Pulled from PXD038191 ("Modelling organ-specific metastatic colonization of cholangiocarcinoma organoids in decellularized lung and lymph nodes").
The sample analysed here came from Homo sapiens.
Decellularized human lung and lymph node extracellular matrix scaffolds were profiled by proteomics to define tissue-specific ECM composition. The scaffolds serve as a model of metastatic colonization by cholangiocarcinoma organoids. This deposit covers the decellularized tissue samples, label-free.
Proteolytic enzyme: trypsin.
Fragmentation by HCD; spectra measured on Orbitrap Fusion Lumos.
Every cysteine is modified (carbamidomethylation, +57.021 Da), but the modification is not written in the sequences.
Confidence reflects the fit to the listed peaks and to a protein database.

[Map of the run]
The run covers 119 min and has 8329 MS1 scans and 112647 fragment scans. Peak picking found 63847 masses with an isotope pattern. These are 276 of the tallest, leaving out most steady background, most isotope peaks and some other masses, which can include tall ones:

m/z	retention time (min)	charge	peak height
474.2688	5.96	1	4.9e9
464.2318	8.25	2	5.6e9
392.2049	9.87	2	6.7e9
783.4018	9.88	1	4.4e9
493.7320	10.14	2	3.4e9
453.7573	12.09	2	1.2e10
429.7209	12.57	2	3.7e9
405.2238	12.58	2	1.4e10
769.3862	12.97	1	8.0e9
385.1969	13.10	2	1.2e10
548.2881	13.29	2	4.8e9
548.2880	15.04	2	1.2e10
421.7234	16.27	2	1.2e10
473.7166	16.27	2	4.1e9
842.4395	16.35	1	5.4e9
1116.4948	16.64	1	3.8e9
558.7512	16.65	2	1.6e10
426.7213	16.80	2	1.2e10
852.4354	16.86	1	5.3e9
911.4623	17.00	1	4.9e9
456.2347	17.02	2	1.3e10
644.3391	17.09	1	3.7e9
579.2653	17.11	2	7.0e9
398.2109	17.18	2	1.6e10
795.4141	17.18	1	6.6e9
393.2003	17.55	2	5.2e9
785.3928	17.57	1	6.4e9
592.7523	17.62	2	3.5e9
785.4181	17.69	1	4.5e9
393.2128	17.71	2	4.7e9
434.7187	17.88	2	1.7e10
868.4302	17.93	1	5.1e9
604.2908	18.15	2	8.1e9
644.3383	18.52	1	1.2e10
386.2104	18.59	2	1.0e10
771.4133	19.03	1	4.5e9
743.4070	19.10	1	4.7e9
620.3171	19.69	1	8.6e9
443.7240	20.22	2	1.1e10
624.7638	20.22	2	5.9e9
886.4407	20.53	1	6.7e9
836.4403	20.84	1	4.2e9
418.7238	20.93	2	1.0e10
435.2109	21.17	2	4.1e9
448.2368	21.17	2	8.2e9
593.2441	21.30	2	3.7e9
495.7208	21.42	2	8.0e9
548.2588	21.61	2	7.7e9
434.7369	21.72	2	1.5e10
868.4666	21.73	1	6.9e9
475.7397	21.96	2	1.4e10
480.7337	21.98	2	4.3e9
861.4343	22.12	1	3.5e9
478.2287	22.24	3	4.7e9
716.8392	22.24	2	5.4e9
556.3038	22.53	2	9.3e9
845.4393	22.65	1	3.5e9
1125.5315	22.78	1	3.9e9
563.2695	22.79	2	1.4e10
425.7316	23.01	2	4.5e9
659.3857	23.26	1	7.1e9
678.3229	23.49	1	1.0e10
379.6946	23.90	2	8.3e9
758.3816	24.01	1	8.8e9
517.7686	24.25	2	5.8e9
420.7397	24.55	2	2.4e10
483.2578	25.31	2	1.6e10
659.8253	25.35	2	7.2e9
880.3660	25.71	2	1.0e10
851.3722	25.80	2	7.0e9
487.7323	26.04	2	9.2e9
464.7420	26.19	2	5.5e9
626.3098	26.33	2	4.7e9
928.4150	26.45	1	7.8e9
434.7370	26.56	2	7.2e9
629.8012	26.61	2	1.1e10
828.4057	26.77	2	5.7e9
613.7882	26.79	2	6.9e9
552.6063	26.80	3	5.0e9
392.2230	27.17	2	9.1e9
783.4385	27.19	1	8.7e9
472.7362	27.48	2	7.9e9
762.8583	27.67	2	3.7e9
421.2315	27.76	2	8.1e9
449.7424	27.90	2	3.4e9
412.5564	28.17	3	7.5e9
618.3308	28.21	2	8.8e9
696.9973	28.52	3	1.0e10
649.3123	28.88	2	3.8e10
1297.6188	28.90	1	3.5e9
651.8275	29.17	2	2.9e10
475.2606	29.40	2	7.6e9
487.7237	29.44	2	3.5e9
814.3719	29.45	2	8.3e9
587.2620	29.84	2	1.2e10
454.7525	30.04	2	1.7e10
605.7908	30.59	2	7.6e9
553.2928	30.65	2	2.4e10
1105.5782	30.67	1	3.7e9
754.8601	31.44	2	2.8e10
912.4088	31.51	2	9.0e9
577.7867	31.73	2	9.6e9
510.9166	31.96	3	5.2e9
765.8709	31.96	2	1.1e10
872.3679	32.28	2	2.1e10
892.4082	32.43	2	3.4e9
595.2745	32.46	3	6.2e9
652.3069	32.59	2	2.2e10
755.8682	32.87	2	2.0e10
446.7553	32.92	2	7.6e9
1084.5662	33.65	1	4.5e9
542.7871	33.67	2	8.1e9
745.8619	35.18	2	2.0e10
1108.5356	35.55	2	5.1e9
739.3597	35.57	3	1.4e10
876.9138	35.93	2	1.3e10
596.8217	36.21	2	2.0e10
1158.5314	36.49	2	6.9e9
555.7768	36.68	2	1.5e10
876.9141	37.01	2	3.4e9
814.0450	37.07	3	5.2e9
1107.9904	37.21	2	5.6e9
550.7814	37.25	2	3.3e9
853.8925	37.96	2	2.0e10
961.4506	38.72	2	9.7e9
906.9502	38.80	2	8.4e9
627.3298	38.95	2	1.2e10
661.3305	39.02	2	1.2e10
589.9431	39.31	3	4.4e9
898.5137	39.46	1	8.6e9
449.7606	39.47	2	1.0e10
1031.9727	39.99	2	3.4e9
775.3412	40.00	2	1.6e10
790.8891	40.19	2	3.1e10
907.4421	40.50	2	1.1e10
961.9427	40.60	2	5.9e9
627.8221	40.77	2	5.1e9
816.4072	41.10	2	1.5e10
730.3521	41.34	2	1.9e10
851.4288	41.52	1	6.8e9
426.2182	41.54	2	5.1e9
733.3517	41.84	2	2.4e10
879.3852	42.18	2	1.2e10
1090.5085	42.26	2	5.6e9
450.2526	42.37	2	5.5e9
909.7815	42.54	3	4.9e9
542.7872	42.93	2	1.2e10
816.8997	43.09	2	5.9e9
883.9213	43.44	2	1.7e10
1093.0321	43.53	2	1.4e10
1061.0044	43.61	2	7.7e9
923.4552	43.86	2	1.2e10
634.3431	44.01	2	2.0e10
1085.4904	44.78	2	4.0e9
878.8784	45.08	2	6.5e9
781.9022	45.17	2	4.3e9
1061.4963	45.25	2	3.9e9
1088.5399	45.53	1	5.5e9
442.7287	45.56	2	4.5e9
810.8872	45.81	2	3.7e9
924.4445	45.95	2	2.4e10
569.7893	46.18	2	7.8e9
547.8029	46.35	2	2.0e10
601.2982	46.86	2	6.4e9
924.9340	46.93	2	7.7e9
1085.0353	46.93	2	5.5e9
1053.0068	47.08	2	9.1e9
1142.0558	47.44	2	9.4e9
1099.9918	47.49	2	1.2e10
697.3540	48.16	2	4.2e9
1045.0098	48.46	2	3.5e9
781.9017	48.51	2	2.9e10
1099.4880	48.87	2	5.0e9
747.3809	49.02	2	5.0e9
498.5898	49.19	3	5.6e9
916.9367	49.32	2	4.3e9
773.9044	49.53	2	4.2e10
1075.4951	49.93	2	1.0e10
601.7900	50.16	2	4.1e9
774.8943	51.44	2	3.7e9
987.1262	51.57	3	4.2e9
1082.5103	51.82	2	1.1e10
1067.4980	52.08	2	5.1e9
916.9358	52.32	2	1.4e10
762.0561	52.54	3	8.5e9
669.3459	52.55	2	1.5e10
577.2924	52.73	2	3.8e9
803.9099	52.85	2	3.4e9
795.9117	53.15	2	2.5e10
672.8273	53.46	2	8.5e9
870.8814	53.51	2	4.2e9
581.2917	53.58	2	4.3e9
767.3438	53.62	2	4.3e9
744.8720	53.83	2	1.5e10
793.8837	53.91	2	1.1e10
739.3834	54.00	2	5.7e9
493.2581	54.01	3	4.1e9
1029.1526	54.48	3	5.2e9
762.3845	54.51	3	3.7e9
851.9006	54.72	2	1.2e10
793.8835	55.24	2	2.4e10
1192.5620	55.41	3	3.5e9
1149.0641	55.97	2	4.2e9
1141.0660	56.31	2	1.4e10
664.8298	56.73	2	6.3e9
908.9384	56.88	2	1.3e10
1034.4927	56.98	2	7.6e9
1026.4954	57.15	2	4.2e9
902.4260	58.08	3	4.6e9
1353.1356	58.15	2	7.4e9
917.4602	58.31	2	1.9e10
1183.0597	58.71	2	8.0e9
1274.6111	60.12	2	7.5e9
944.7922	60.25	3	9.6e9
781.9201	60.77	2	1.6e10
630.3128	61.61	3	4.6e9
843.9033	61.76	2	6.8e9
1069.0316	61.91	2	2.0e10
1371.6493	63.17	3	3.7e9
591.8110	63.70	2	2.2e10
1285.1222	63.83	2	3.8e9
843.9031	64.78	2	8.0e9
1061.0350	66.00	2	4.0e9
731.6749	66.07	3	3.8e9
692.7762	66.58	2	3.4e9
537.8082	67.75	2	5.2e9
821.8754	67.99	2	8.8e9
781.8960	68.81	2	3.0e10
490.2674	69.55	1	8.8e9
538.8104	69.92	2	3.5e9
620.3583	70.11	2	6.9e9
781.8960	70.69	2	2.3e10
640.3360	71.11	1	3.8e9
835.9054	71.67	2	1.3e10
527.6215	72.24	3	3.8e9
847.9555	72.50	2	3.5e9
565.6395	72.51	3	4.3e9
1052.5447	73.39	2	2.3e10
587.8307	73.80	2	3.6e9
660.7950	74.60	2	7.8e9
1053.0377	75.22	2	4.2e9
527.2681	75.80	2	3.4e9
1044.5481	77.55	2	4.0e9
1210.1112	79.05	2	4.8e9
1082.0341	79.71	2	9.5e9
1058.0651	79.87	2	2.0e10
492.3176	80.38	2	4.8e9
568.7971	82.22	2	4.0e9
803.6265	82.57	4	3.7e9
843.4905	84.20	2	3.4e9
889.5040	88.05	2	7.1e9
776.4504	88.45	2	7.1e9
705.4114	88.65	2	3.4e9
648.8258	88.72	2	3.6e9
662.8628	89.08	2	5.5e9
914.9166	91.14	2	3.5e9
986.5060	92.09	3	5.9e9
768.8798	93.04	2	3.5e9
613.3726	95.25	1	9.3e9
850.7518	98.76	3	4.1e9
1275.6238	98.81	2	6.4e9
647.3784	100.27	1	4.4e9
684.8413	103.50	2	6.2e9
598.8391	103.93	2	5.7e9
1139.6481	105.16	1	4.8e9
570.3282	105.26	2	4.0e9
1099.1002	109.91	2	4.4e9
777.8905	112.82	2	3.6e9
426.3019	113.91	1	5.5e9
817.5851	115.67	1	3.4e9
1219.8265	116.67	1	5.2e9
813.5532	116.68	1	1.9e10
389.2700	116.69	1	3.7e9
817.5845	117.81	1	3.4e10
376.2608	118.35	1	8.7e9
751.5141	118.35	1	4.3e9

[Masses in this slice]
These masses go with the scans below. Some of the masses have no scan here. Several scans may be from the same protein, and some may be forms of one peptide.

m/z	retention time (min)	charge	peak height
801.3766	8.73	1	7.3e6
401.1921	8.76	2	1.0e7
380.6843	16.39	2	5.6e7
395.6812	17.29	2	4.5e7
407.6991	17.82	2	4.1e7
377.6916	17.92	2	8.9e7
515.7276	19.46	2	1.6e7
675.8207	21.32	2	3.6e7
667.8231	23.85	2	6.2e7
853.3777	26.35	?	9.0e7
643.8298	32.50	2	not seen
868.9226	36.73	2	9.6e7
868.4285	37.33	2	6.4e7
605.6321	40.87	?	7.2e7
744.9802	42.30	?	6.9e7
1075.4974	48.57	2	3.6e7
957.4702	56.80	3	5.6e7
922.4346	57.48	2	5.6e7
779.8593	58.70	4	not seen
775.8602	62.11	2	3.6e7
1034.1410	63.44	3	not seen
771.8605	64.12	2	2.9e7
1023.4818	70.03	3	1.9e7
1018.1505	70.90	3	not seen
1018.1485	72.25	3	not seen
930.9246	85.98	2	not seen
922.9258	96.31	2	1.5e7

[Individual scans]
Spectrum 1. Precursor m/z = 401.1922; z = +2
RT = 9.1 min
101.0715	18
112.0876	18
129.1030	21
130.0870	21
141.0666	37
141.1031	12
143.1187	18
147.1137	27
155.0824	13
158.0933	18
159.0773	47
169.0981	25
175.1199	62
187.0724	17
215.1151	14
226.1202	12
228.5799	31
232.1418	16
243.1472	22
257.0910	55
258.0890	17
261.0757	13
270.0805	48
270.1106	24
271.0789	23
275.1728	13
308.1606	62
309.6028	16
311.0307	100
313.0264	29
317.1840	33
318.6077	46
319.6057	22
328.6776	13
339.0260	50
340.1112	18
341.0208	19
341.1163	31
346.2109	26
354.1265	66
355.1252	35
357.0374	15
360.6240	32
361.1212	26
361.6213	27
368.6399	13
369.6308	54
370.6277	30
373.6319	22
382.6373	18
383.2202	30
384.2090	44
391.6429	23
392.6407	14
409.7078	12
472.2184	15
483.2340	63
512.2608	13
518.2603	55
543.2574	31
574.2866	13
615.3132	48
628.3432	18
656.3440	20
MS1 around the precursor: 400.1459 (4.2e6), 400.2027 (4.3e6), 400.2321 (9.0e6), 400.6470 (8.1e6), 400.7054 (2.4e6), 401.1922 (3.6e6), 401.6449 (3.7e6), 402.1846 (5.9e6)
Possible identities:
1) GEPGDAGAK, probability 0.95
Matched peaks:
mz,ion
308.16,y7 2+
518.26,y6
615.31,y7
159.08,a2
147.11,y1
346.21,y4
129.10,y1-H2O
130.09,y1-NH3
187.07,b2
275.17,y3

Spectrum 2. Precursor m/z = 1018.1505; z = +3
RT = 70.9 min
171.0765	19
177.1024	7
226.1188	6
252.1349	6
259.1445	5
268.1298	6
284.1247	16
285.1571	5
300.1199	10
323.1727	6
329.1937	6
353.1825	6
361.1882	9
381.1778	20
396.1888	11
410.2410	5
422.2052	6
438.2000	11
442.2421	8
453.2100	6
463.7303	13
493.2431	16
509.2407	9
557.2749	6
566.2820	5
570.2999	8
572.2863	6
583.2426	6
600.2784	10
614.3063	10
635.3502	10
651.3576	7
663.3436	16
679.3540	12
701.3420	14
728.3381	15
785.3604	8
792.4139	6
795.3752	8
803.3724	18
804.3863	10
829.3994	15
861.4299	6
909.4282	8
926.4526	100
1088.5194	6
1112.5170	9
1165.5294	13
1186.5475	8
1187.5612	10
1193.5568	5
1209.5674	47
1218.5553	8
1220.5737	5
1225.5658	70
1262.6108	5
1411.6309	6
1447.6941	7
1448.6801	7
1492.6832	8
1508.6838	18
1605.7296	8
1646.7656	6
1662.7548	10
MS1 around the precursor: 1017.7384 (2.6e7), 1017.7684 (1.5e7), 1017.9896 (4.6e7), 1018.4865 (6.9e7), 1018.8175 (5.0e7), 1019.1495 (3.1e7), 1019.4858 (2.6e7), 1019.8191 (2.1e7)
Possible identities:
1) GLP[+15.9949]GPPGAP[+15.9949]GPQGFQGPP[+15.9949]GEPGEPGASGPMGPR, probability 0.25
2) GLP[+15.9949]GPP[+15.9949]GAPGPQGFQGPP[+15.9949]GEPGEPGASGPMGPR, probability 0.05
Matched peaks for the first candidate:
mz,ion
926.45,y10
1209.57,y13
381.18,int(PGEP)
171.08,int(P[+15.9949]G)
1508.68,y16
803.37,y17 2+
284.12,int(GEP)
493.24,int(P[+15.9949]GPPGA)
663.34,b8
829.40,y9
701.34,y7
463.73,y10 2+
396.19,int(P[+15.9949]GPQ)
438.20,int(PGEPG)
300.12,int(P[+15.9949]GE)
614.31,y6
635.35,a8
600.28,int(P[+15.9949]GPQGF)
1662.75,y18
1112.52,y12
1605.73,y17
1186.55,y25-H2O 2+
909.43,y10-NH3
1447.69,b16
252.13,int(GPP)
226.12,int(PQ)
422.21,int(P[+15.9949]GPPG)
268.13,int(P[+15.9949]GP)
323.17,b4-H2O
453.21,int(P[+15.9949]GPQG)
329.19,y3
1262.61,b14

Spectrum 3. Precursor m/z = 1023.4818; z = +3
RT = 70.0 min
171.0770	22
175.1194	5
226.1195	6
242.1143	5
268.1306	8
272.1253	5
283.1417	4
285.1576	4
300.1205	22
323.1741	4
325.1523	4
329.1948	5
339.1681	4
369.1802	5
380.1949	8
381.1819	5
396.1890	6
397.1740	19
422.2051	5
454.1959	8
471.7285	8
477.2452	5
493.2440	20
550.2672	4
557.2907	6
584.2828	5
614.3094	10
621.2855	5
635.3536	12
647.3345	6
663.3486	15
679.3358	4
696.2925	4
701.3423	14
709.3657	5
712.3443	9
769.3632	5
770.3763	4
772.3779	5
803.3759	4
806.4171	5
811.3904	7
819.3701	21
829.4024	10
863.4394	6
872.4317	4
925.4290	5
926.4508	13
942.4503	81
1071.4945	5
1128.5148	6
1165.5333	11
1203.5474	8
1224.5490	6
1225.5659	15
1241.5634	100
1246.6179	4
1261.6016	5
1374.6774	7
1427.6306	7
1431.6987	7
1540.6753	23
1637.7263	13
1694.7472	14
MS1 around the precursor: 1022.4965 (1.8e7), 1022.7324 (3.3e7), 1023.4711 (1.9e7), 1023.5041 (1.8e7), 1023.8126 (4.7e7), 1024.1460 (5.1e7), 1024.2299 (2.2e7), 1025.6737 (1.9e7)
Possible identities:
1) GLP[+15.9949]GPPGAPGPQGFQGPP[+15.9949]GEP[+15.9949]GEP[+15.9949]GASGPMGPR, probability 0.45
2) GLPGPP[+15.9949]GAPGPQGFQGPP[+15.9949]GEP[+15.9949]GEP[+15.9949]GASGPMGPR, probability 0.25
Matched peaks for the first candidate:
mz,ion
1241.56,y13
942.45,y10
1540.68,y16
300.12,int(P[+15.9949]GE)
171.08,int(P[+15.9949]G)
819.37,y17 2+
493.24,int(P[+15.9949]GPPGA)
397.17,int(PP[+15.9949]GE)
663.35,b8
701.34,y7
1694.75,y18
1637.73,y17
635.35,a8
614.31,y6
829.40,y9
268.13,int(P[+15.9949]GP)
471.73,y10 2+
380.19,int(PGPQ)
1203.55,y25 2+
1427.63,y15
811.39,y9-H2O
1431.70,b16
1374.68,b15
1128.51,y12
557.29,y5
396.19,int(QGPP[+15.9949])
226.12,int(PQ)
621.29,y13 2+
584.28,int(PGPQGF)
329.19,y3
772.38,y8
925.43,y10-NH3
1071.49,y11
242.11,int(P[+15.9949]GA)
175.12,y1
477.25,int(PPGAPG)
422.21,int(P[+15.9949]GPPG)
325.15,int(GPP[+15.9949]G)
1246.62,b14
283.14,int(GPQ)
323.17,b4-H2O

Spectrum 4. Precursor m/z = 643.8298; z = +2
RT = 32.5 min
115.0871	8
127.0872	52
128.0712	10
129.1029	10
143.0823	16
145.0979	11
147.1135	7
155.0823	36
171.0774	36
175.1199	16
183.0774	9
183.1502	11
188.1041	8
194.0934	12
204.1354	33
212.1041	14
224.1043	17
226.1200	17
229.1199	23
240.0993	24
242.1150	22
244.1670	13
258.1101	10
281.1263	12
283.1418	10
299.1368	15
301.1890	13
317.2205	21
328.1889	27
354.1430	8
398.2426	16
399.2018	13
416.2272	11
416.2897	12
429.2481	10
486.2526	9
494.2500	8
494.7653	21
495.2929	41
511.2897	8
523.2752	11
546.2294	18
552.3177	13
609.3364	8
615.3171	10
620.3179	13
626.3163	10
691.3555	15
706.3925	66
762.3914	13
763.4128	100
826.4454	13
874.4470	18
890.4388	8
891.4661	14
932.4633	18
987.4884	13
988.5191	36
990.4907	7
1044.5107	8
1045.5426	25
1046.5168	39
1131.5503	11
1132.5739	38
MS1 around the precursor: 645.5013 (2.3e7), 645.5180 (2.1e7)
Possible identities:
1) GPSGPQGPGGPPGPK, probability 0.99
Matched peaks:
mz,ion
763.41,y9
706.39,y8
127.09,a2
495.29,y5
1132.57,y13
988.52,y11
155.08,b2
1045.54,y12
242.12,b3
494.77,y11 2+
874.45,y10-NH3
226.12,int(PQ)
224.10,b3-H2O
398.24,y4
299.14,b4
212.10,int(GPG)
891.47,y10
552.32,y6
244.17,y2
301.19,y3
281.13,b4-H2O
523.28,y12 2+
129.10,y1-H2O
283.14,int(GPQ)
615.32,y14 2+
486.25,y11-NH3 2+
609.34,y7
147.11,y1

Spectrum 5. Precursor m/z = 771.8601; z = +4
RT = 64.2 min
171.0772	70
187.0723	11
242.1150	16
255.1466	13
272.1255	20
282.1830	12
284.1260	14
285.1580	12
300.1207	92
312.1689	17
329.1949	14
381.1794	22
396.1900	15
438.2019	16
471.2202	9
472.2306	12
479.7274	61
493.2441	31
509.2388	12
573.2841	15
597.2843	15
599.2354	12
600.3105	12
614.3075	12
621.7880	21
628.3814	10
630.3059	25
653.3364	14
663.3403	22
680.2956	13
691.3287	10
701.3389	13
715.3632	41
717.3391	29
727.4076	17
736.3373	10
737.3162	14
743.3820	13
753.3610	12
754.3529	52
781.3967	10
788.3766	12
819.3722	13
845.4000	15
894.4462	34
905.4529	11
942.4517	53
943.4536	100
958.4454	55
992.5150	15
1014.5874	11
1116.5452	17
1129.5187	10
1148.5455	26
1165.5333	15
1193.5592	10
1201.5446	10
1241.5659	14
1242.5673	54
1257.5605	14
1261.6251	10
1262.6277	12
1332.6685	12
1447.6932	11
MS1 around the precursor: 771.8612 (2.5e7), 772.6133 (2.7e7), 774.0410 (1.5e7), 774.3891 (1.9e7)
Possible identities:
1) GLP[+15.9949]GPPGAP[+15.9949]GPQGFQGPPGEP[+15.9949]GEP[+15.9949]GASGPM[+15.9949]GPR, probability 0.15
2) GLP[+15.9949]GPPGAP[+15.9949]GPQGFQGPP[+15.9949]GEPGEP[+15.9949]GASGPM[+15.9949]GPR, probability 0.15
Matched peaks for the first candidate:
mz,ion
300.12,int(GEP[+15.9949])
479.73,y10 2+
958.45,y10
894.45,y10-CH4SO
493.24,int(P[+15.9949]GPPGA)
717.34,y7
630.31,y6
381.18,int(PPGE)
312.17,y3-NH3
242.12,int(GAP[+15.9949])
573.28,y5
396.19,int(P[+15.9949]GPQ)
845.40,y9
329.19,y3
653.34,y7-CH4SO
284.13,int(PGE)
1257.56,y13
819.37,y17 2+
255.15,y2-NH3
1262.63,b14
788.38,y8
1447.69,b16
1193.56,y13-CH4SO
781.40,y9-CH4SO

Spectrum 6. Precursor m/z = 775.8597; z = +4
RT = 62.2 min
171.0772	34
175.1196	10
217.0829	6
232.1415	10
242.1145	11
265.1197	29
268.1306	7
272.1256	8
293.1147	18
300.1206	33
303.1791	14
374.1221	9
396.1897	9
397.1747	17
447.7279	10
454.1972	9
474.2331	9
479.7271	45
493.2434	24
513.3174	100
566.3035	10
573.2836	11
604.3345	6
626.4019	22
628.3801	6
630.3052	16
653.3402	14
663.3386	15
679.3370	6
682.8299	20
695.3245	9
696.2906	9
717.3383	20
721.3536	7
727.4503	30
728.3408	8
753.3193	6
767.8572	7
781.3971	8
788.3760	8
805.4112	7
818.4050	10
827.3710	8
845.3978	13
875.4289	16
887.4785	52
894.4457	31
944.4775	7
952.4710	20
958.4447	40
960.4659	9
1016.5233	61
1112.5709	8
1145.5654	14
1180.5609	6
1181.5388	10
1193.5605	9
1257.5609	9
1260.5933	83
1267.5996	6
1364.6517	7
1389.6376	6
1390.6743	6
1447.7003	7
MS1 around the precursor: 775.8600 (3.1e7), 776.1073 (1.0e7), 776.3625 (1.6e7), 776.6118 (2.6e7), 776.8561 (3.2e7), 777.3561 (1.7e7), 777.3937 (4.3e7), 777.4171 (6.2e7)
Possible identities:
1) GLP[+15.9949]GPPGAP[+15.9949]GPQGFQGPP[+15.9949]GEP[+15.9949]GEP[+15.9949]GASGPM[+15.9949]GPR, probability 0.30
Matched peaks:
mz,ion
479.73,y10 2+
958.44,y10
894.45,y10-CH4SO
717.34,y7
630.31,y6
653.34,y7-CH4SO
845.40,y9
573.28,y5
447.73,y10-CH4SO 2+
175.12,y1
566.30,y6-CH4SO
1257.56,y13
1193.56,y13-CH4SO
781.40,y9-CH4SO
788.38,y8
827.37,y17 2+
1447.70,b16
1390.67,b15

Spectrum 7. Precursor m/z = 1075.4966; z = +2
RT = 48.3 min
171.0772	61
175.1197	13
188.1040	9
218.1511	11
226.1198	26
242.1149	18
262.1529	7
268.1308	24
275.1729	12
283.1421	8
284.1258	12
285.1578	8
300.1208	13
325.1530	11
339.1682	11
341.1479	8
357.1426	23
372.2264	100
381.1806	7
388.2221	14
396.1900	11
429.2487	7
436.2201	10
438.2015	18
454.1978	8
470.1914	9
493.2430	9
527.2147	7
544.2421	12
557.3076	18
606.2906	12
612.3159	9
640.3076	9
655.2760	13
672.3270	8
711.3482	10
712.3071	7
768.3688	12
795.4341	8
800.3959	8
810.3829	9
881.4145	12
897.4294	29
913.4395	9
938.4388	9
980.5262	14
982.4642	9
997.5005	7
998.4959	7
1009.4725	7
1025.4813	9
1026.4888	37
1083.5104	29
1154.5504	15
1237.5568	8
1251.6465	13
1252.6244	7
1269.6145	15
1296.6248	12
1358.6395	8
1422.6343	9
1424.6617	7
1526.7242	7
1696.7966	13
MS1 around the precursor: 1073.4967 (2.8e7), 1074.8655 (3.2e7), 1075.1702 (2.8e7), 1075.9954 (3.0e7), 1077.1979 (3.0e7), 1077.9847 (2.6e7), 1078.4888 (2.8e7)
Possible identities:
1) GEP[+15.9949]GPP[+15.9949]GPAGFAGP[+15.9949]P[+15.9949]GADGQPGAK, probability 0.70
Matched peaks:
mz,ion
372.23,y4
171.08,int(P[+15.9949]G)
1026.49,y11
1083.51,y12
897.43,y20 2+
226.12,int(QP)
268.13,int(P[+15.9949]GP)
357.14,b4
557.31,y6
242.11,int(AGP[+15.9949])
438.20,int(P[+15.9949]GPP[+15.9949]G)
1154.55,y13
1696.80,y19
300.12,b3
284.13,int(GP[+15.9949]P[+15.9949])
275.17,y3
396.19,int(P[+15.9949]GPAG)
339.17,int(P[+15.9949]GPA)
218.15,y2
325.15,int(GPP[+15.9949]G)
436.22,int(PP[+15.9949]GPA)
982.46,y22 2+
493.24,int(PP[+15.9949]GPAG)
470.19,int(P[+15.9949]P[+15.9949]GAD)
913.44,y10
1237.56,b14
1358.64,y15
454.20,b5
341.15,int(GP[+15.9949]P[+15.9949]G)
283.14,int(GQP)
672.33,y7
800.40,y9
381.18,int(P[+15.9949]GPP[+15.9949])
1526.72,y17
527.21,int(P[+15.9949]P[+15.9949]GADG)
1009.47,y11-NH3

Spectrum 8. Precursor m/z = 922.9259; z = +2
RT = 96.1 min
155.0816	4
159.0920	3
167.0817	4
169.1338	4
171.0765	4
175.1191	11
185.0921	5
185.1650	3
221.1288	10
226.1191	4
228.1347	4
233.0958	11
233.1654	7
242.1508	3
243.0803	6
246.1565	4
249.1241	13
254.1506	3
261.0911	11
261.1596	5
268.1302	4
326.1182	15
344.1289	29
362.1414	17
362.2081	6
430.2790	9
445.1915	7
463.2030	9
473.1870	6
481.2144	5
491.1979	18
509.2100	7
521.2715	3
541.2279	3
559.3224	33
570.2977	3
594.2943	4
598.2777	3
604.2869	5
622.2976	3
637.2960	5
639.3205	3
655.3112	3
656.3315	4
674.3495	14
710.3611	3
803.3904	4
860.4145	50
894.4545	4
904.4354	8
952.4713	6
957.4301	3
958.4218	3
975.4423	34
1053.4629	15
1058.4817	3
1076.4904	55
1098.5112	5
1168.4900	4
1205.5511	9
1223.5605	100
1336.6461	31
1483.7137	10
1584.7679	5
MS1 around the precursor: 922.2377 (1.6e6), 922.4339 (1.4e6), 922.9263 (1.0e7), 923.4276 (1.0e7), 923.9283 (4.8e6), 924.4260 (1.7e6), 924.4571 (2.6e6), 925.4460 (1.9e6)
Possible identities:
1) EMTFIFTDGEDEALAR, probability 0.99
Matched peaks:
mz,ion
1223.56,y11
1076.49,y10
860.41,y8
975.44,y9
559.32,y5
1336.65,y12
344.13,b3-H2O
491.20,b4-H2O
362.14,b3
674.35,y6
249.12,int(TF)
261.09,b2
175.12,y1
233.10,a2
221.13,int(TF-CO)
1483.71,y13
1205.55,y11-H2O
430.28,y4
509.21,b4
233.17,int(FI-CO)
243.08,b2-H2O
362.21,int(TFI)
604.29,b5-H2O
261.16,int(FI)
1584.77,y14
481.21,a4
246.16,y2
803.39,y7
594.29,a5
957.43,y9-H2O
622.30,b5
1058.48,y10-H2O
958.42,y9-NH3

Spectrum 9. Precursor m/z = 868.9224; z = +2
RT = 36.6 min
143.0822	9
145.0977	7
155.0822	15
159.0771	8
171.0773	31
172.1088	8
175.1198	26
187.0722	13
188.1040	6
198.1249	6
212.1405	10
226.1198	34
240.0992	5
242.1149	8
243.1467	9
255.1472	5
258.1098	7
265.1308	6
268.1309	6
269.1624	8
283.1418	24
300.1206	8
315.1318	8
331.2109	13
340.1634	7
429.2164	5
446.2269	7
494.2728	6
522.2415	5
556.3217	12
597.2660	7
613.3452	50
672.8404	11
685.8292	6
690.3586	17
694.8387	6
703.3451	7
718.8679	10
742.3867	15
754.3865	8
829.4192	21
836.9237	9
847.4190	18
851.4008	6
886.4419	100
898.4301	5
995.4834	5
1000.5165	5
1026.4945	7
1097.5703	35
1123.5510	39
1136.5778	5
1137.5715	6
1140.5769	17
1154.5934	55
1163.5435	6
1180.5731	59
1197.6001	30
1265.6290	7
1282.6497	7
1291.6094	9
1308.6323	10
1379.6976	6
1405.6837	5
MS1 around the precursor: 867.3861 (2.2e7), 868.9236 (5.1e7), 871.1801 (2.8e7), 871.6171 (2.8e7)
Possible identities:
1) GEAGPQGPR[+0.9840]GSEGPQGVR, probability 0.90
Matched peaks:
mz,ion
886.44,y9
1180.57,y12-NH3
613.35,y6
1123.55,y11-NH3
226.12,int(PQ)
1197.60,y12
175.12,y1
283.14,int(GPQ)
829.42,y8
1140.58,y11
742.39,y7
155.08,int(GP)
187.07,b2
331.21,y3
556.32,y5
1308.63,y13-NH3
315.13,b4
159.08,a2
703.35,y14-NH3 2+
258.11,b3
1026.49,y10-NH3
340.16,int(GPQG)
597.27,b7
198.12,int(PQ-CO)
851.40,b9
240.10,b3-H2O
255.15,int(PR[+0.9840])
1405.68,y14-NH3

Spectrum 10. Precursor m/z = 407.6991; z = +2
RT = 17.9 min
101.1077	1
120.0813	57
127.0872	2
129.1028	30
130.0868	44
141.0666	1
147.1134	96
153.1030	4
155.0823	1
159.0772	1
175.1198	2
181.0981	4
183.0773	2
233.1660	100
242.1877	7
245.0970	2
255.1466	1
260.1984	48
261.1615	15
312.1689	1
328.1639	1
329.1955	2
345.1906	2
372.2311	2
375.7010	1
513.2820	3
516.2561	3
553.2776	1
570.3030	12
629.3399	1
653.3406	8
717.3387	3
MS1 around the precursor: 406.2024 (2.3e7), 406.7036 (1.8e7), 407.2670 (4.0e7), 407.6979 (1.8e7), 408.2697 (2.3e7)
Possible identities:
1) PM[+15.9949]GPSGPR, probability 0.90
Matched peaks:
mz,ion
570.30,y6
653.34,y7-CH4SO
181.10,b2-CH4SO
513.28,y5
717.34,y7
245.10,b2
175.12,y1
329.20,y3
375.70,precursor-CH4SO 2+
255.15,y2-NH3
312.17,y3-NH3
553.28,y6-NH3

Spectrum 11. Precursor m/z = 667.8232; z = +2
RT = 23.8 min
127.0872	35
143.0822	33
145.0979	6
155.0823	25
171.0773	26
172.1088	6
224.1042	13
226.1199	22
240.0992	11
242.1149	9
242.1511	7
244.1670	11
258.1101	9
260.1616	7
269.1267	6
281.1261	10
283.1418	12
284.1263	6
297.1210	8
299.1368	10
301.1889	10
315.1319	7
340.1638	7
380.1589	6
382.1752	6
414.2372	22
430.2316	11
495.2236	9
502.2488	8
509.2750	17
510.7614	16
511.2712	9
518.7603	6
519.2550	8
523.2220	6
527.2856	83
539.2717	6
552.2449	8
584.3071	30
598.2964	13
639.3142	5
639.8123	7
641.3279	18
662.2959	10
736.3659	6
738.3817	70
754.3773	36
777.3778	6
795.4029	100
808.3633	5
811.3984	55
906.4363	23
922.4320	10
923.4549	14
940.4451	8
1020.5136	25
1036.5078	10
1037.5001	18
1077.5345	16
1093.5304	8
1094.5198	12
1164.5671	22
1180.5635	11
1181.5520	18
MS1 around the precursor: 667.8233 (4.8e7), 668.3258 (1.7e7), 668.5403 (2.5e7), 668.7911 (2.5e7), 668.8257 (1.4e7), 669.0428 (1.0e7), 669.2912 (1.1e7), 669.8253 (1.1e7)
Possible identities:
1) GP[+15.9949]SGPQGPGGP[+15.9949]P[+15.9949]GPK, probability 0.40
2) GP[+15.9949]SGPQGPGGPP[+15.9949]GP[+15.9949]K, probability 0.25
Matched peaks for the first candidate:
mz,ion
795.40,y9
527.29,y5
738.38,y8
127.09,int(GP-CO)
143.08,a2
584.31,y6
171.08,b2
155.08,int(GP)
1020.51,y11
906.44,y10-NH3
1164.57,y13
414.24,y4
226.12,int(PQ)
641.33,y7
1077.53,y12
510.76,y11 2+
923.45,y10
224.10,int(SGP-H2O)
283.14,int(GPQ)
244.17,y2
240.10,b3-H2O
301.19,y3
495.22,int(PGGP[+15.9949]P[+15.9949]G)
258.11,b3
242.11,int(SGP)
297.12,b4-H2O
502.25,y11-NH3 2+
639.81,y14 2+ isotope
315.13,b4
340.16,int(GPQG)
284.13,int(GP[+15.9949]P[+15.9949])
539.27,y12 2+
523.22,b6-NH3
269.13,int(GPGG)
639.31,y14 2+
808.36,b10

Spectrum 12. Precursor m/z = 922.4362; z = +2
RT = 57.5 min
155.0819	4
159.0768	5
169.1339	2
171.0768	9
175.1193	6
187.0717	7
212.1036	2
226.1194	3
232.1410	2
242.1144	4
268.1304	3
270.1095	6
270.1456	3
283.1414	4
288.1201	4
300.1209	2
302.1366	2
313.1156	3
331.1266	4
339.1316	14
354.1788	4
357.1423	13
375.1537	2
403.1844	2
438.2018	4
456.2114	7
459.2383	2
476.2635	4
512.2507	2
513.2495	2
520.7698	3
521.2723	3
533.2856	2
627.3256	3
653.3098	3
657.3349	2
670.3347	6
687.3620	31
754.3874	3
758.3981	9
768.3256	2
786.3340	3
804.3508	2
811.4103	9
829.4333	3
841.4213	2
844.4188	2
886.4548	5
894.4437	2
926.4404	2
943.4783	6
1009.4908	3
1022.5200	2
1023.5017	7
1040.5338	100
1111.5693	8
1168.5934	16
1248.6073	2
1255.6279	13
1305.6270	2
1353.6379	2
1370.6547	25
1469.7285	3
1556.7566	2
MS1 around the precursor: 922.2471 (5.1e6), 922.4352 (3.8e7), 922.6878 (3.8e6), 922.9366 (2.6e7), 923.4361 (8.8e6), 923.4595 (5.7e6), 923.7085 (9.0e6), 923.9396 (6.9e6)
Possible identities:
1) N[+0.9840]ATSVDSGAPGGAAPGGPGFR, probability 0.98
Matched peaks:
mz,ion
1040.53,y12
687.36,y7
1370.65,y16
1168.59,y14
357.14,b4-H2O
1255.63,y15
758.40,y8
1111.57,y13
1023.50,y12-NH3
187.07,b2
456.21,b5-H2O
175.12,y1
943.48,y11
670.33,y7-NH3
270.11,b3-H2O
159.08,a2
886.45,y10
288.12,b3
155.08,int(PG)
331.13,int(DSGA)
476.26,y4
354.18,int(PGGAA)
283.14,int(GAPG)
1469.73,y17
829.43,y9
521.27,y12 2+ isotope
226.12,int(GAP)
520.77,y12 2+
786.33,b9-H2O
533.29,y5
926.44,y11-NH3
212.10,int(PGG)
1353.64,y16-NH3
403.18,int(TSVD)
513.25,int(PGGPGF)
459.24,y4-NH3
1556.76,y18
375.15,b4
512.25,y12-NH3 2+
804.35,b9
302.14,int(SVD)

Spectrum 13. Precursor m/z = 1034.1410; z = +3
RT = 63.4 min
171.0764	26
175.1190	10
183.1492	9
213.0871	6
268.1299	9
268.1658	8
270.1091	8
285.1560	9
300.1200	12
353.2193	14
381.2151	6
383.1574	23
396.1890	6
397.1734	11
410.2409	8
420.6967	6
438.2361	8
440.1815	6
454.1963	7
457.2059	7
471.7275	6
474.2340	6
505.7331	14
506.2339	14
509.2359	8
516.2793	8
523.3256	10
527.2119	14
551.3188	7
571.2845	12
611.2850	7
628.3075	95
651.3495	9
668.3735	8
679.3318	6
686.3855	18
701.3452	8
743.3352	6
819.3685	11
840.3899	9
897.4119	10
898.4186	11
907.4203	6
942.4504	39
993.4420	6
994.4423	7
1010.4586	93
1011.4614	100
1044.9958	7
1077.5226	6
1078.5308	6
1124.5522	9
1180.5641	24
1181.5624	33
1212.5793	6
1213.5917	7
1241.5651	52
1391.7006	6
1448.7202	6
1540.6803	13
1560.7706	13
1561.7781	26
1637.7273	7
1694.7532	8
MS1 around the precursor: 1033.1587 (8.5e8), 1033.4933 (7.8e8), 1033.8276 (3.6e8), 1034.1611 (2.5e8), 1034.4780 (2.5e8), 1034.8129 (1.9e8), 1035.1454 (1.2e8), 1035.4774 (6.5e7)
Possible identities:
1) GLPGP[+15.9949]P[+15.9949]GAP[+15.9949]GPQGFQGPP[+15.9949]GEP[+15.9949]GEP[+15.9949]GASGPMGPR, probability 0.25
2) GLP[+15.9949]GPP[+15.9949]GAPGP[+15.9949]QGFQGPP[+15.9949]GEP[+15.9949]GEP[+15.9949]GASGPMGPR, probability 0.10
Matched peaks for the first candidate:
mz,ion
1241.57,y13
942.45,y10
1540.68,y16
1560.77,b17
819.37,y17 2+
175.12,y1
1694.75,y18
438.24,b5
701.35,y7
268.17,b3
410.24,a5
1637.73,y17
471.73,y10 2+

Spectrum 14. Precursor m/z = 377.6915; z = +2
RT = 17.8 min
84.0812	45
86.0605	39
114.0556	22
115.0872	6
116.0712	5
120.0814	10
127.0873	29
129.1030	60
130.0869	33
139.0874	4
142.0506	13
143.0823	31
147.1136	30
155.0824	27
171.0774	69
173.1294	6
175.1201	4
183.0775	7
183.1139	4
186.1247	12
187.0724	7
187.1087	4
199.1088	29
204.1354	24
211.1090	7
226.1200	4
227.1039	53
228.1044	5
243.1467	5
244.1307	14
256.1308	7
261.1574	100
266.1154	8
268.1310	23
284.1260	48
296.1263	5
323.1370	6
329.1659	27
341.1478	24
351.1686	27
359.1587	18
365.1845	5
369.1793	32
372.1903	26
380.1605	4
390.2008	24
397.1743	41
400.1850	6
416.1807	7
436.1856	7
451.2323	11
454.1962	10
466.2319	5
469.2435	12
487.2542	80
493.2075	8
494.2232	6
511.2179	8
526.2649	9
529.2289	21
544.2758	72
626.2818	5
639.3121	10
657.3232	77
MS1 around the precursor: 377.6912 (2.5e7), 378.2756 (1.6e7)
Possible identities:
1) GPP[+15.9949]GP[+15.9949]P[+15.9949]GK, probability 0.65
Matched peaks:
mz,ion
487.25,y5
129.10,y1-H2O
284.13,int(P[+15.9949]GP[+15.9949])
84.08,immonium K-NH3
397.17,int(P[+15.9949]GP[+15.9949]P[+15.9949])
130.09,y1-NH3
369.18,precursor-NH3 2+
147.11,y1
127.09,a2
155.08,b2
204.14,y2
341.15,int(GP[+15.9949]P[+15.9949]G)
268.13,b3
244.13,y5 2+
186.12,y2-H2O
454.20,int(P[+15.9949]GP[+15.9949]P[+15.9949]G)
187.11,y2-NH3

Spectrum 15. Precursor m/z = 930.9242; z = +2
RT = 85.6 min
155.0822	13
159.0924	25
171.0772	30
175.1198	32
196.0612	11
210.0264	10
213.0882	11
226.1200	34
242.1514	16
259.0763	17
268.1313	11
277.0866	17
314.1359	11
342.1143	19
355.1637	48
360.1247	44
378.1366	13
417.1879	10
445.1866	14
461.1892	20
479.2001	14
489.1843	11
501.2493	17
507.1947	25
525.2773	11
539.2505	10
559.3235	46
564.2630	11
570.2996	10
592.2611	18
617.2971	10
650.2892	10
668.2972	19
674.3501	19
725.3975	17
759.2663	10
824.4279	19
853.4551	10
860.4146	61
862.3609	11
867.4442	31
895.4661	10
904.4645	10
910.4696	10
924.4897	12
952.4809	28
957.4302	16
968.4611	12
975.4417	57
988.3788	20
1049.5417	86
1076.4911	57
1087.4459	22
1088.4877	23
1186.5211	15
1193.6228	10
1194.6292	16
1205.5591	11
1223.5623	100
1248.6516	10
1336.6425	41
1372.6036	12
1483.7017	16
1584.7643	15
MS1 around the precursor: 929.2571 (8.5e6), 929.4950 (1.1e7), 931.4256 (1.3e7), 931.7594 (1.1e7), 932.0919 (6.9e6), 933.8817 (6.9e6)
Against scan 8, the neutral mass is about 16.00 Da heavier. The peaks in common include scan 8's y6, y8, y9, y10, y11, y12, y13 and y14. Shifted by that mass: that scan's b2 to 277.09, b3 to 378.14.
Possible identities:
1) EM[+15.9949]TFIFTDGEDEALAR, probability 0.99
Matched peaks:
mz,ion
1223.56,y11
860.41,y8
975.44,y9
1076.49,y10
559.32,y5
360.12,b3-H2O
1336.64,y12
175.12,y1
507.19,b4-H2O
674.35,y6
259.08,b2-H2O
277.09,b2
1483.70,y13
957.43,y9-H2O
1584.76,y14
378.14,b3
213.09,b2-CH4SO
314.14,b3-CH4SO
1205.56,y11-H2O

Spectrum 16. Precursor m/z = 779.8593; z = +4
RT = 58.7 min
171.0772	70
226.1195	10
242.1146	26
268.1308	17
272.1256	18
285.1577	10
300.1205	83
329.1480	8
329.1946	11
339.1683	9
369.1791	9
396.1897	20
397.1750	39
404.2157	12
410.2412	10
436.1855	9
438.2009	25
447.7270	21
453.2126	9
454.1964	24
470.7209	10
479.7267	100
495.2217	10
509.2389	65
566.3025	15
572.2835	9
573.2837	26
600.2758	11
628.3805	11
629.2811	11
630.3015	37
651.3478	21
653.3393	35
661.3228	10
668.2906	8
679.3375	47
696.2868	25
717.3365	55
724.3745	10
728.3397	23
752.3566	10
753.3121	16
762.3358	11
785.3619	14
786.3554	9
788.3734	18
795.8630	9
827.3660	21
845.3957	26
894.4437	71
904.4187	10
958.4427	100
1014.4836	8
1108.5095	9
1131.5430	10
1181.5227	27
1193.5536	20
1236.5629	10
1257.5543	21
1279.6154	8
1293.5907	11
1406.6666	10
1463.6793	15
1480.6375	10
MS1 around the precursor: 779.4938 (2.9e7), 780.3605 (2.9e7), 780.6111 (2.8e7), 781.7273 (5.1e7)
Possible identities:
1) GLP[+15.9949]GPP[+15.9949]GAP[+15.9949]GPQGFQGPP[+15.9949]GEP[+15.9949]GEP[+15.9949]GASGPM[+15.9949]GPR, probability 0.30
Matched peaks:
mz,ion
958.44,y10
479.73,y10 2+
300.12,int(P[+15.9949]GE)
894.44,y10-CH4SO
509.24,int(P[+15.9949]GPP[+15.9949]GA)
717.34,y7
679.34,b8
397.18,int(PP[+15.9949]GE)
630.30,y6
653.34,y7-CH4SO
573.28,y5
845.40,y9
242.11,int(P[+15.9949]GA)
438.20,int(P[+15.9949]GPP[+15.9949]G)
827.37,y17 2+
447.73,y10-CH4SO 2+
1257.55,y13
651.35,a8
396.19,int(P[+15.9949]GPQ)
1193.55,y13-CH4SO
788.37,y8
268.13,int(P[+15.9949]GP)
566.30,y6-CH4SO
1463.68,b16
329.19,y3
600.28,int(P[+15.9949]GPQGF)
629.28,y13 2+
724.37,y8-CH4SO
661.32,b8-H2O
1406.67,b15
1131.54,b13
470.72,y10-H2O 2+
339.17,int(PP[+15.9949]GA)
453.21,int(P[+15.9949]GPQG)
329.15,int(P[+15.9949]GAS)

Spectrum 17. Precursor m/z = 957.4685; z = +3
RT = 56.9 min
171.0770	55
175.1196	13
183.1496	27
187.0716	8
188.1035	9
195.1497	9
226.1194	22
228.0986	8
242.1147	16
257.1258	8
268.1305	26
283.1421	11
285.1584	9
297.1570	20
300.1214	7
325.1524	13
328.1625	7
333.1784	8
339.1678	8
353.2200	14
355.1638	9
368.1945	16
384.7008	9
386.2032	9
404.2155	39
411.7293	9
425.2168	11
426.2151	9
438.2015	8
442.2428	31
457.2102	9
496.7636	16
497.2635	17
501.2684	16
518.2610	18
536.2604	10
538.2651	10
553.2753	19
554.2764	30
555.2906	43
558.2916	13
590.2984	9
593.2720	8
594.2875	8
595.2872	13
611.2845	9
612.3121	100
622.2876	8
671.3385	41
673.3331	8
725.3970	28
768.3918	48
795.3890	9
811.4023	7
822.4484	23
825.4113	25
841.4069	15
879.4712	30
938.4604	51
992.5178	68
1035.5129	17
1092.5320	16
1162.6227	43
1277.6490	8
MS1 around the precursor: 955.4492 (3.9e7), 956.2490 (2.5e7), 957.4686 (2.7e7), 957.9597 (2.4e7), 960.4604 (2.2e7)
Possible identities:
1) GEPGPPGPAGFAGPPGADGQPGAKGEPGDAGAK selected as M+2, probability 0.50
Matched peaks:
mz,ion
518.26,y6
1092.53,b13
438.20,b5
187.07,b2

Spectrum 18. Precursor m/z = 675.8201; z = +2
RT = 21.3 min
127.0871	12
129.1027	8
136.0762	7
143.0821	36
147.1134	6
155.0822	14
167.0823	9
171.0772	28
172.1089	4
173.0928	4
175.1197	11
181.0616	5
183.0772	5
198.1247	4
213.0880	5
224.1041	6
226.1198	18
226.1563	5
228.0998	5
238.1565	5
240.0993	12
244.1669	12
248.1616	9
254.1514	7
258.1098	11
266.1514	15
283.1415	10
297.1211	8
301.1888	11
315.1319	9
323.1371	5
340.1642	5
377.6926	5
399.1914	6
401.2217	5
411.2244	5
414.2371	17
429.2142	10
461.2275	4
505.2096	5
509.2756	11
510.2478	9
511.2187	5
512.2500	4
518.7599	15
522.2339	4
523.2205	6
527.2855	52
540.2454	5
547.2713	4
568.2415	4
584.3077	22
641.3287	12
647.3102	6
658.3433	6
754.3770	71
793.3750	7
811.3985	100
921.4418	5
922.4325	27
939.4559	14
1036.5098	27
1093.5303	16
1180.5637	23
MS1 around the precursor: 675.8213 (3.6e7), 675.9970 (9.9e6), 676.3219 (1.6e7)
Relative to scan 4, the neutral mass is about 63.98 Da heavier. Shared peaks include scan 4's y1, y2 and y3. Moved by the same mass, divided by the ion's charge: scan 4's y14 2+ to 647.31.
Possible identities:
1) GP[+15.9949]SGPQGP[+15.9949]GGP[+15.9949]P[+15.9949]GPK, probability 0.90
Matched peaks:
mz,ion
811.40,y9
754.38,y8
527.29,y5
143.08,a2
171.08,b2
1036.51,y11
922.43,y10-NH3
1180.56,y13
584.31,y6
226.12,int(PQ)
414.24,y4
1093.53,y12
518.76,y11 2+
939.46,y10
155.08,int(GP)
244.17,y2
641.33,y7
127.09,int(GP-CO)
240.10,b3-H2O
301.19,y3
258.11,b3
283.14,int(GPQ)
510.25,y11-NH3 2+
315.13,b4
297.12,b4-H2O
129.10,y1-H2O
147.11,y1
647.31,y14 2+
523.22,b6-NH3
226.16,y2-H2O
540.25,b6
511.22,int(P[+15.9949]GGP[+15.9949]P[+15.9949]G)
377.69,y8 2+
228.10,int(GP[+15.9949]G)
340.16,int(GPQG)
547.27,y12 2+
198.12,int(PQ-CO)
512.25,a6
522.23,b6-H2O

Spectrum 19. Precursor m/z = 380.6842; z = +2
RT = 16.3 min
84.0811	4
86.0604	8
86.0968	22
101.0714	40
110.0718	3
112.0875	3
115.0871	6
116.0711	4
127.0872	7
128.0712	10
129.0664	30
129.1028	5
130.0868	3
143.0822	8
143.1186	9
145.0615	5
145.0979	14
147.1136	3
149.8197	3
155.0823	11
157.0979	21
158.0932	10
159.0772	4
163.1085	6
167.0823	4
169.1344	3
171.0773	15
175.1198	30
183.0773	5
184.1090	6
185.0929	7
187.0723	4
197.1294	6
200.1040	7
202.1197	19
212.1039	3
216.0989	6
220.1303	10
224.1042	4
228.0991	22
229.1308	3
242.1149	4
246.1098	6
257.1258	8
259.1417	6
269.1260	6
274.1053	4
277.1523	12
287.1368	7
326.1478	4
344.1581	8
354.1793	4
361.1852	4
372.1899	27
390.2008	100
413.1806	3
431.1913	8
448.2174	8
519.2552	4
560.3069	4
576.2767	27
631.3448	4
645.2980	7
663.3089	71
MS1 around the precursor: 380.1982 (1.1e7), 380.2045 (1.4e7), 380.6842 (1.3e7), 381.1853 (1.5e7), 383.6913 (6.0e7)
Possible identities:
1) PSGASGER, probability 0.99
Matched peaks:
mz,ion
663.31,y7
175.12,y1
576.28,y6
157.10,a2
158.09,y1-NH3
344.16,y3-NH3
431.19,y4-NH3
448.22,y4
645.30,y7-H2O
185.09,b2
287.14,y2-NH3
216.10,y4-NH3 2+
519.26,y5
224.10,b3-H2O
361.19,y3
242.11,b3
274.11,int(SGE)
167.08,b2-H2O
112.09,immonium R-NH3

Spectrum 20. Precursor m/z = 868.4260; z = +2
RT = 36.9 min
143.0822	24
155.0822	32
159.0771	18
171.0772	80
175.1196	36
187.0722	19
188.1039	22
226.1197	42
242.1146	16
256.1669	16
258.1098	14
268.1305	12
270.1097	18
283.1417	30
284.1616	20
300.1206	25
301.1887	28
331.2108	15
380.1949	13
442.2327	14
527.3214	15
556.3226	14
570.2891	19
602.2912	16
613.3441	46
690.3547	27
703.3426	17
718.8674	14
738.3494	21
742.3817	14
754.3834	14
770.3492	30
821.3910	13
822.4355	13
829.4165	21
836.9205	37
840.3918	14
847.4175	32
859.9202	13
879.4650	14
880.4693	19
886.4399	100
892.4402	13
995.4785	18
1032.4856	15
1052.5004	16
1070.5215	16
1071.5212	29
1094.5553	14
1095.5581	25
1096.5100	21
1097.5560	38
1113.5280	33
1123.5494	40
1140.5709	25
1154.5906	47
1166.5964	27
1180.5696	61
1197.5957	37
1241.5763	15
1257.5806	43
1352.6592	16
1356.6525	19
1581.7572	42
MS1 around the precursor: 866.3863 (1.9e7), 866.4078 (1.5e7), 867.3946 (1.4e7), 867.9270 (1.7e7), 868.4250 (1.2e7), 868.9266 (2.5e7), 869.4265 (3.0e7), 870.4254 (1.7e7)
Compared with scan 9, this peptide measures about 0.99 Da lighter. Recurring here: that scan's b3, y1, y3, y5, y6, y7, y8 and y9.
Possible identities:
1) GEAGPQGPRGSEGPQGVR, probability 0.90
Matched peaks:
mz,ion
886.44,y9
613.34,y6
226.12,int(AGP)
175.12,y1
283.14,int(GPQ)
829.42,y8
187.07,b2
159.08,a2
331.21,y3
556.32,y5
258.11,b3
742.38,y7
859.92,precursor-NH3 2+
380.19,int(PQGP)

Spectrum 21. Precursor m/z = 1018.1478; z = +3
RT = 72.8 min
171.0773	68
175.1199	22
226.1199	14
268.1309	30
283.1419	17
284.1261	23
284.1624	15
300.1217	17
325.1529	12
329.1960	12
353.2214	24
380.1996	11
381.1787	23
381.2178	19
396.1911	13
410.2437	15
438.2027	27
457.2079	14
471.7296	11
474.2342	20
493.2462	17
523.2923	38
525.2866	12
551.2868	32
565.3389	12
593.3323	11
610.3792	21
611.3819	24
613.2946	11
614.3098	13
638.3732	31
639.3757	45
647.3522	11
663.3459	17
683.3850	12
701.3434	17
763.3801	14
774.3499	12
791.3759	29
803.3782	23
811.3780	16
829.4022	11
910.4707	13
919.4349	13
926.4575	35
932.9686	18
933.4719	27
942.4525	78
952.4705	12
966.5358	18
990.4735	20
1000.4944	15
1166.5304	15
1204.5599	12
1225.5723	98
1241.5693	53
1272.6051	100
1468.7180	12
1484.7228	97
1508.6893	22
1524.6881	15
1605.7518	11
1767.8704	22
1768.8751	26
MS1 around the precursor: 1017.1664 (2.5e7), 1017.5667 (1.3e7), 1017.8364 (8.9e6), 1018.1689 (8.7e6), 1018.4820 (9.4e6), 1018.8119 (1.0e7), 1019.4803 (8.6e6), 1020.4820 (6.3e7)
Possible identities:
1) GLP[+15.9949]GPPGAP[+15.9949]GPQGFQGPPGEPGEP[+15.9949]GASGPMGPR, probability 0.30
Matched peaks:
mz,ion
1225.57,y13
942.45,y10
268.13,int(P[+15.9949]GP)
438.20,int(PGEPG)
803.38,y17 2+
284.13,int(PGE)
381.18,int(PPGE)
175.12,y1
1508.69,y16
381.22,int(LP[+15.9949]GP)
701.34,y7
493.25,int(P[+15.9949]GPPGA)
283.14,int(GPQ)
663.35,b8
300.12,int(GEP[+15.9949])
284.16,b3
226.12,int(PGA)
396.19,int(P[+15.9949]GPQ)
614.31,y6
329.20,y3
829.40,y9
471.73,y10 2+
613.29,y13 2+
1605.75,y17

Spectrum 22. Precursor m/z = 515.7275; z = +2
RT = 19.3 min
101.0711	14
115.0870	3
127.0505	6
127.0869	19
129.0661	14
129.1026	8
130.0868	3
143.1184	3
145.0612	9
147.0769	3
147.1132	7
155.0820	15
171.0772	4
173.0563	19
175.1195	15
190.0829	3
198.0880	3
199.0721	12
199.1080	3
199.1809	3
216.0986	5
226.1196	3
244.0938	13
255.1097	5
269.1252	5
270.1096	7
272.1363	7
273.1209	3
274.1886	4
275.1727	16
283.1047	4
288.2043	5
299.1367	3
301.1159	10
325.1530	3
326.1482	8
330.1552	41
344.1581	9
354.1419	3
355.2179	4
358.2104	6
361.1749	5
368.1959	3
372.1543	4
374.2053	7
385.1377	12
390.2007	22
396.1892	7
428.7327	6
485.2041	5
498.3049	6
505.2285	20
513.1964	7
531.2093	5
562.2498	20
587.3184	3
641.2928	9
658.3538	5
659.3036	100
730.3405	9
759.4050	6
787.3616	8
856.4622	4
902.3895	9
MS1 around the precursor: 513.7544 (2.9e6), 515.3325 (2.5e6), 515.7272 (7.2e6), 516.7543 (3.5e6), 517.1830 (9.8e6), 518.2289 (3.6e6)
Possible identities:
1) GAN[+0.9840]GAPGN[+0.9840]DGAK, probability 0.99
Matched peaks:
mz,ion
659.30,y7
330.16,y7 2+
390.20,y4
505.23,y5
562.25,y6
173.06,int(N[+0.9840]G)
127.09,int(PG-CO)
275.17,y3
155.08,int(PG)
101.07,a2
129.07,b2
244.09,b3
385.14,int(PGN[+0.9840]D)
301.12,b4
902.39,y10
145.06,int(N[+0.9840]G-CO)
730.34,y8
641.29,y7-H2O
344.16,a5
787.36,y9
129.10,y1-H2O
147.11,y1
270.11,int(PGN[+0.9840])
513.20,int(PGN[+0.9840]DGA)
216.10,a3
372.15,b5
283.10,b4-H2O
273.12,a4
226.12,int(GAP)
354.14,b5-H2O
130.09,y1-NH3

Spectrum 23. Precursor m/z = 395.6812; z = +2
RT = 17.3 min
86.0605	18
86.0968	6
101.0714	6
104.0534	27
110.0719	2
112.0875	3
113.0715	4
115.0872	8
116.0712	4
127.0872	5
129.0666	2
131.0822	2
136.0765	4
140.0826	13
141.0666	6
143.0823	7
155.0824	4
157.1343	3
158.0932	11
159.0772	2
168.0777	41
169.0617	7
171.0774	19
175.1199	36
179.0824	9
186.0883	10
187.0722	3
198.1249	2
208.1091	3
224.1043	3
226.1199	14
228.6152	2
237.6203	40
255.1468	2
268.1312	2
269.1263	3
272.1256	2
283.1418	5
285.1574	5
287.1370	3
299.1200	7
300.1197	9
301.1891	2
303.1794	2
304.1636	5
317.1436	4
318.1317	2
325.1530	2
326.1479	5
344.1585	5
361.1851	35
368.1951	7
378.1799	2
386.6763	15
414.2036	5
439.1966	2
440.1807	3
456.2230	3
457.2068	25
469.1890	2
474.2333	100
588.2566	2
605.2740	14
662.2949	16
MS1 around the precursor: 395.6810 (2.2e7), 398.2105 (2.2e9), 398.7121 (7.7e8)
Possible identities:
1) QGMP[+15.9949]GER, probability 0.99
Matched peaks:
mz,ion
474.23,y4
168.08,b2-H2O
237.62,y4 2+
175.12,y1
361.19,y3
104.05,immonium M
457.21,y4-NH3
171.08,int(P[+15.9949]G)
662.29,y6
386.68,precursor-H2O 2+
605.27,y5
158.09,a2
186.09,b2
300.12,int(P[+15.9949]GE)
169.06,b2-NH3
143.08,int(P[+15.9949]G-CO)
299.12,b3-H2O
101.07,a1
304.16,y2
344.16,y3-NH3
112.09,immonium R-NH3
456.22,y4-H2O
187.07,int(GE)
287.14,y2-NH3
159.08,int(GE-CO)
469.19,b5-H2O
228.62,y4-H2O 2+

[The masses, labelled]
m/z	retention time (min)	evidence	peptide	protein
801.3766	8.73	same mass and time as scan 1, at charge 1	GEPGDAGAK	COL1A1
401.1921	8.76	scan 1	GEPGDAGAK	COL1A1
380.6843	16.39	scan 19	PSGASGER	COL1A1
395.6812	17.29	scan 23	QGMP[+15.9949]GER	COL1A1 (or a close relative)
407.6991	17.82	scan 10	PM[+15.9949]GPSGPR	COL1A1
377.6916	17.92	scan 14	GPP[+15.9949]GP[+15.9949]P[+15.9949]GK (uncertain)	COL1A1 (or a close relative), if the peptide is right
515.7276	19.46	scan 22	GAN[+0.9840]GAPGN[+0.9840]DGAK	COL1A1
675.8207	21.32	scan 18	GP[+15.9949]SGPQGP[+15.9949]GGP[+15.9949]P[+15.9949]GPK	COL1A1
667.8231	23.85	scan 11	GP[+15.9949]SGPQGPGGP[+15.9949]P[+15.9949]GPK (only a guess)	COL1A1, if the peptide is right
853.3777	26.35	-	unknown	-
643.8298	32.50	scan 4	GPSGPQGPGGPPGPK	COL1A1
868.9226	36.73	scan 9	GEAGPQGPR[+0.9840]GSEGPQGVR	COL1A1
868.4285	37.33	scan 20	GEAGPQGPRGSEGPQGVR	COL1A1
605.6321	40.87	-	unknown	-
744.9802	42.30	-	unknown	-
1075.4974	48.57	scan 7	GEP[+15.9949]GPP[+15.9949]GPAGFAGP[+15.9949]P[+15.9949]GADGQPGAK (uncertain)	COL1A1, if the peptide is right
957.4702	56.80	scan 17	GEPGPPGPAGFAGPPGADGQPGAKGEPGDAGAK selected as M+2 (only a guess)	COL1A1, if the peptide is right
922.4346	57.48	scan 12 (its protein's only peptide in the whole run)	N[+0.9840]ATSVDSGAPGGAAPGGPGFR	LTBP4 (rests on one peptide)
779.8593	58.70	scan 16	GLP[+15.9949]GPP[+15.9949]GAP[+15.9949]GPQGFQGPP[+15.9949]GEP[+15.9949]GEP[+15.9949]GASGPM[+15.9949]GPR (only a guess)	COL1A1, if the peptide is right
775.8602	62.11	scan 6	GLP[+15.9949]GPPGAP[+15.9949]GPQGFQGPP[+15.9949]GEP[+15.9949]GEP[+15.9949]GASGPM[+15.9949]GPR (only a guess)	COL1A1, if the peptide is right
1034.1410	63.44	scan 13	GLPGP[+15.9949]P[+15.9949]GAP[+15.9949]GPQGFQGPP[+15.9949]GEP[+15.9949]GEP[+15.9949]GASGPMGPR (only a guess)	COL1A1, if the peptide is right
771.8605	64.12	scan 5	GLP[+15.9949]GPPGAP[+15.9949]GPQGFQGPPGEP[+15.9949]GEP[+15.9949]GASGPM[+15.9949]GPR (only a guess)	COL1A1, if the peptide is right
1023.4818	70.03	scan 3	GLP[+15.9949]GPPGAPGPQGFQGPP[+15.9949]GEP[+15.9949]GEP[+15.9949]GASGPMGPR (only a guess)	COL1A1, if the peptide is right
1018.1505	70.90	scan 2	GLP[+15.9949]GPPGAP[+15.9949]GPQGFQGPP[+15.9949]GEPGEPGASGPMGPR (only a guess)	COL1A1, if the peptide is right
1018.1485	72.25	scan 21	GLP[+15.9949]GPPGAP[+15.9949]GPQGFQGPPGEPGEP[+15.9949]GASGPMGPR (only a guess)	COL1A1, if the peptide is right
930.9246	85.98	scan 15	EM[+15.9949]TFIFTDGEDEALAR	LFNG
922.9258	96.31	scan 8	EMTFIFTDGEDEALAR	LFNG

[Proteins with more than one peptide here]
- Scans 1, 4, 9, 10, 18, 19, 20, 22 and 23: 7 peptides of Collagen alpha-1(I) chain (COL1A1, P02452). These scans cover residues 180-187, 353-370, 416-430, 698-709, 727-733, 827-835 and 987-994 of its 1464 residues. 1 of the peptides could also come from a close relative. Scans 2, 3, 5, 6, 7, 11, 13, 14, 16, 17 and 21 may belong here too.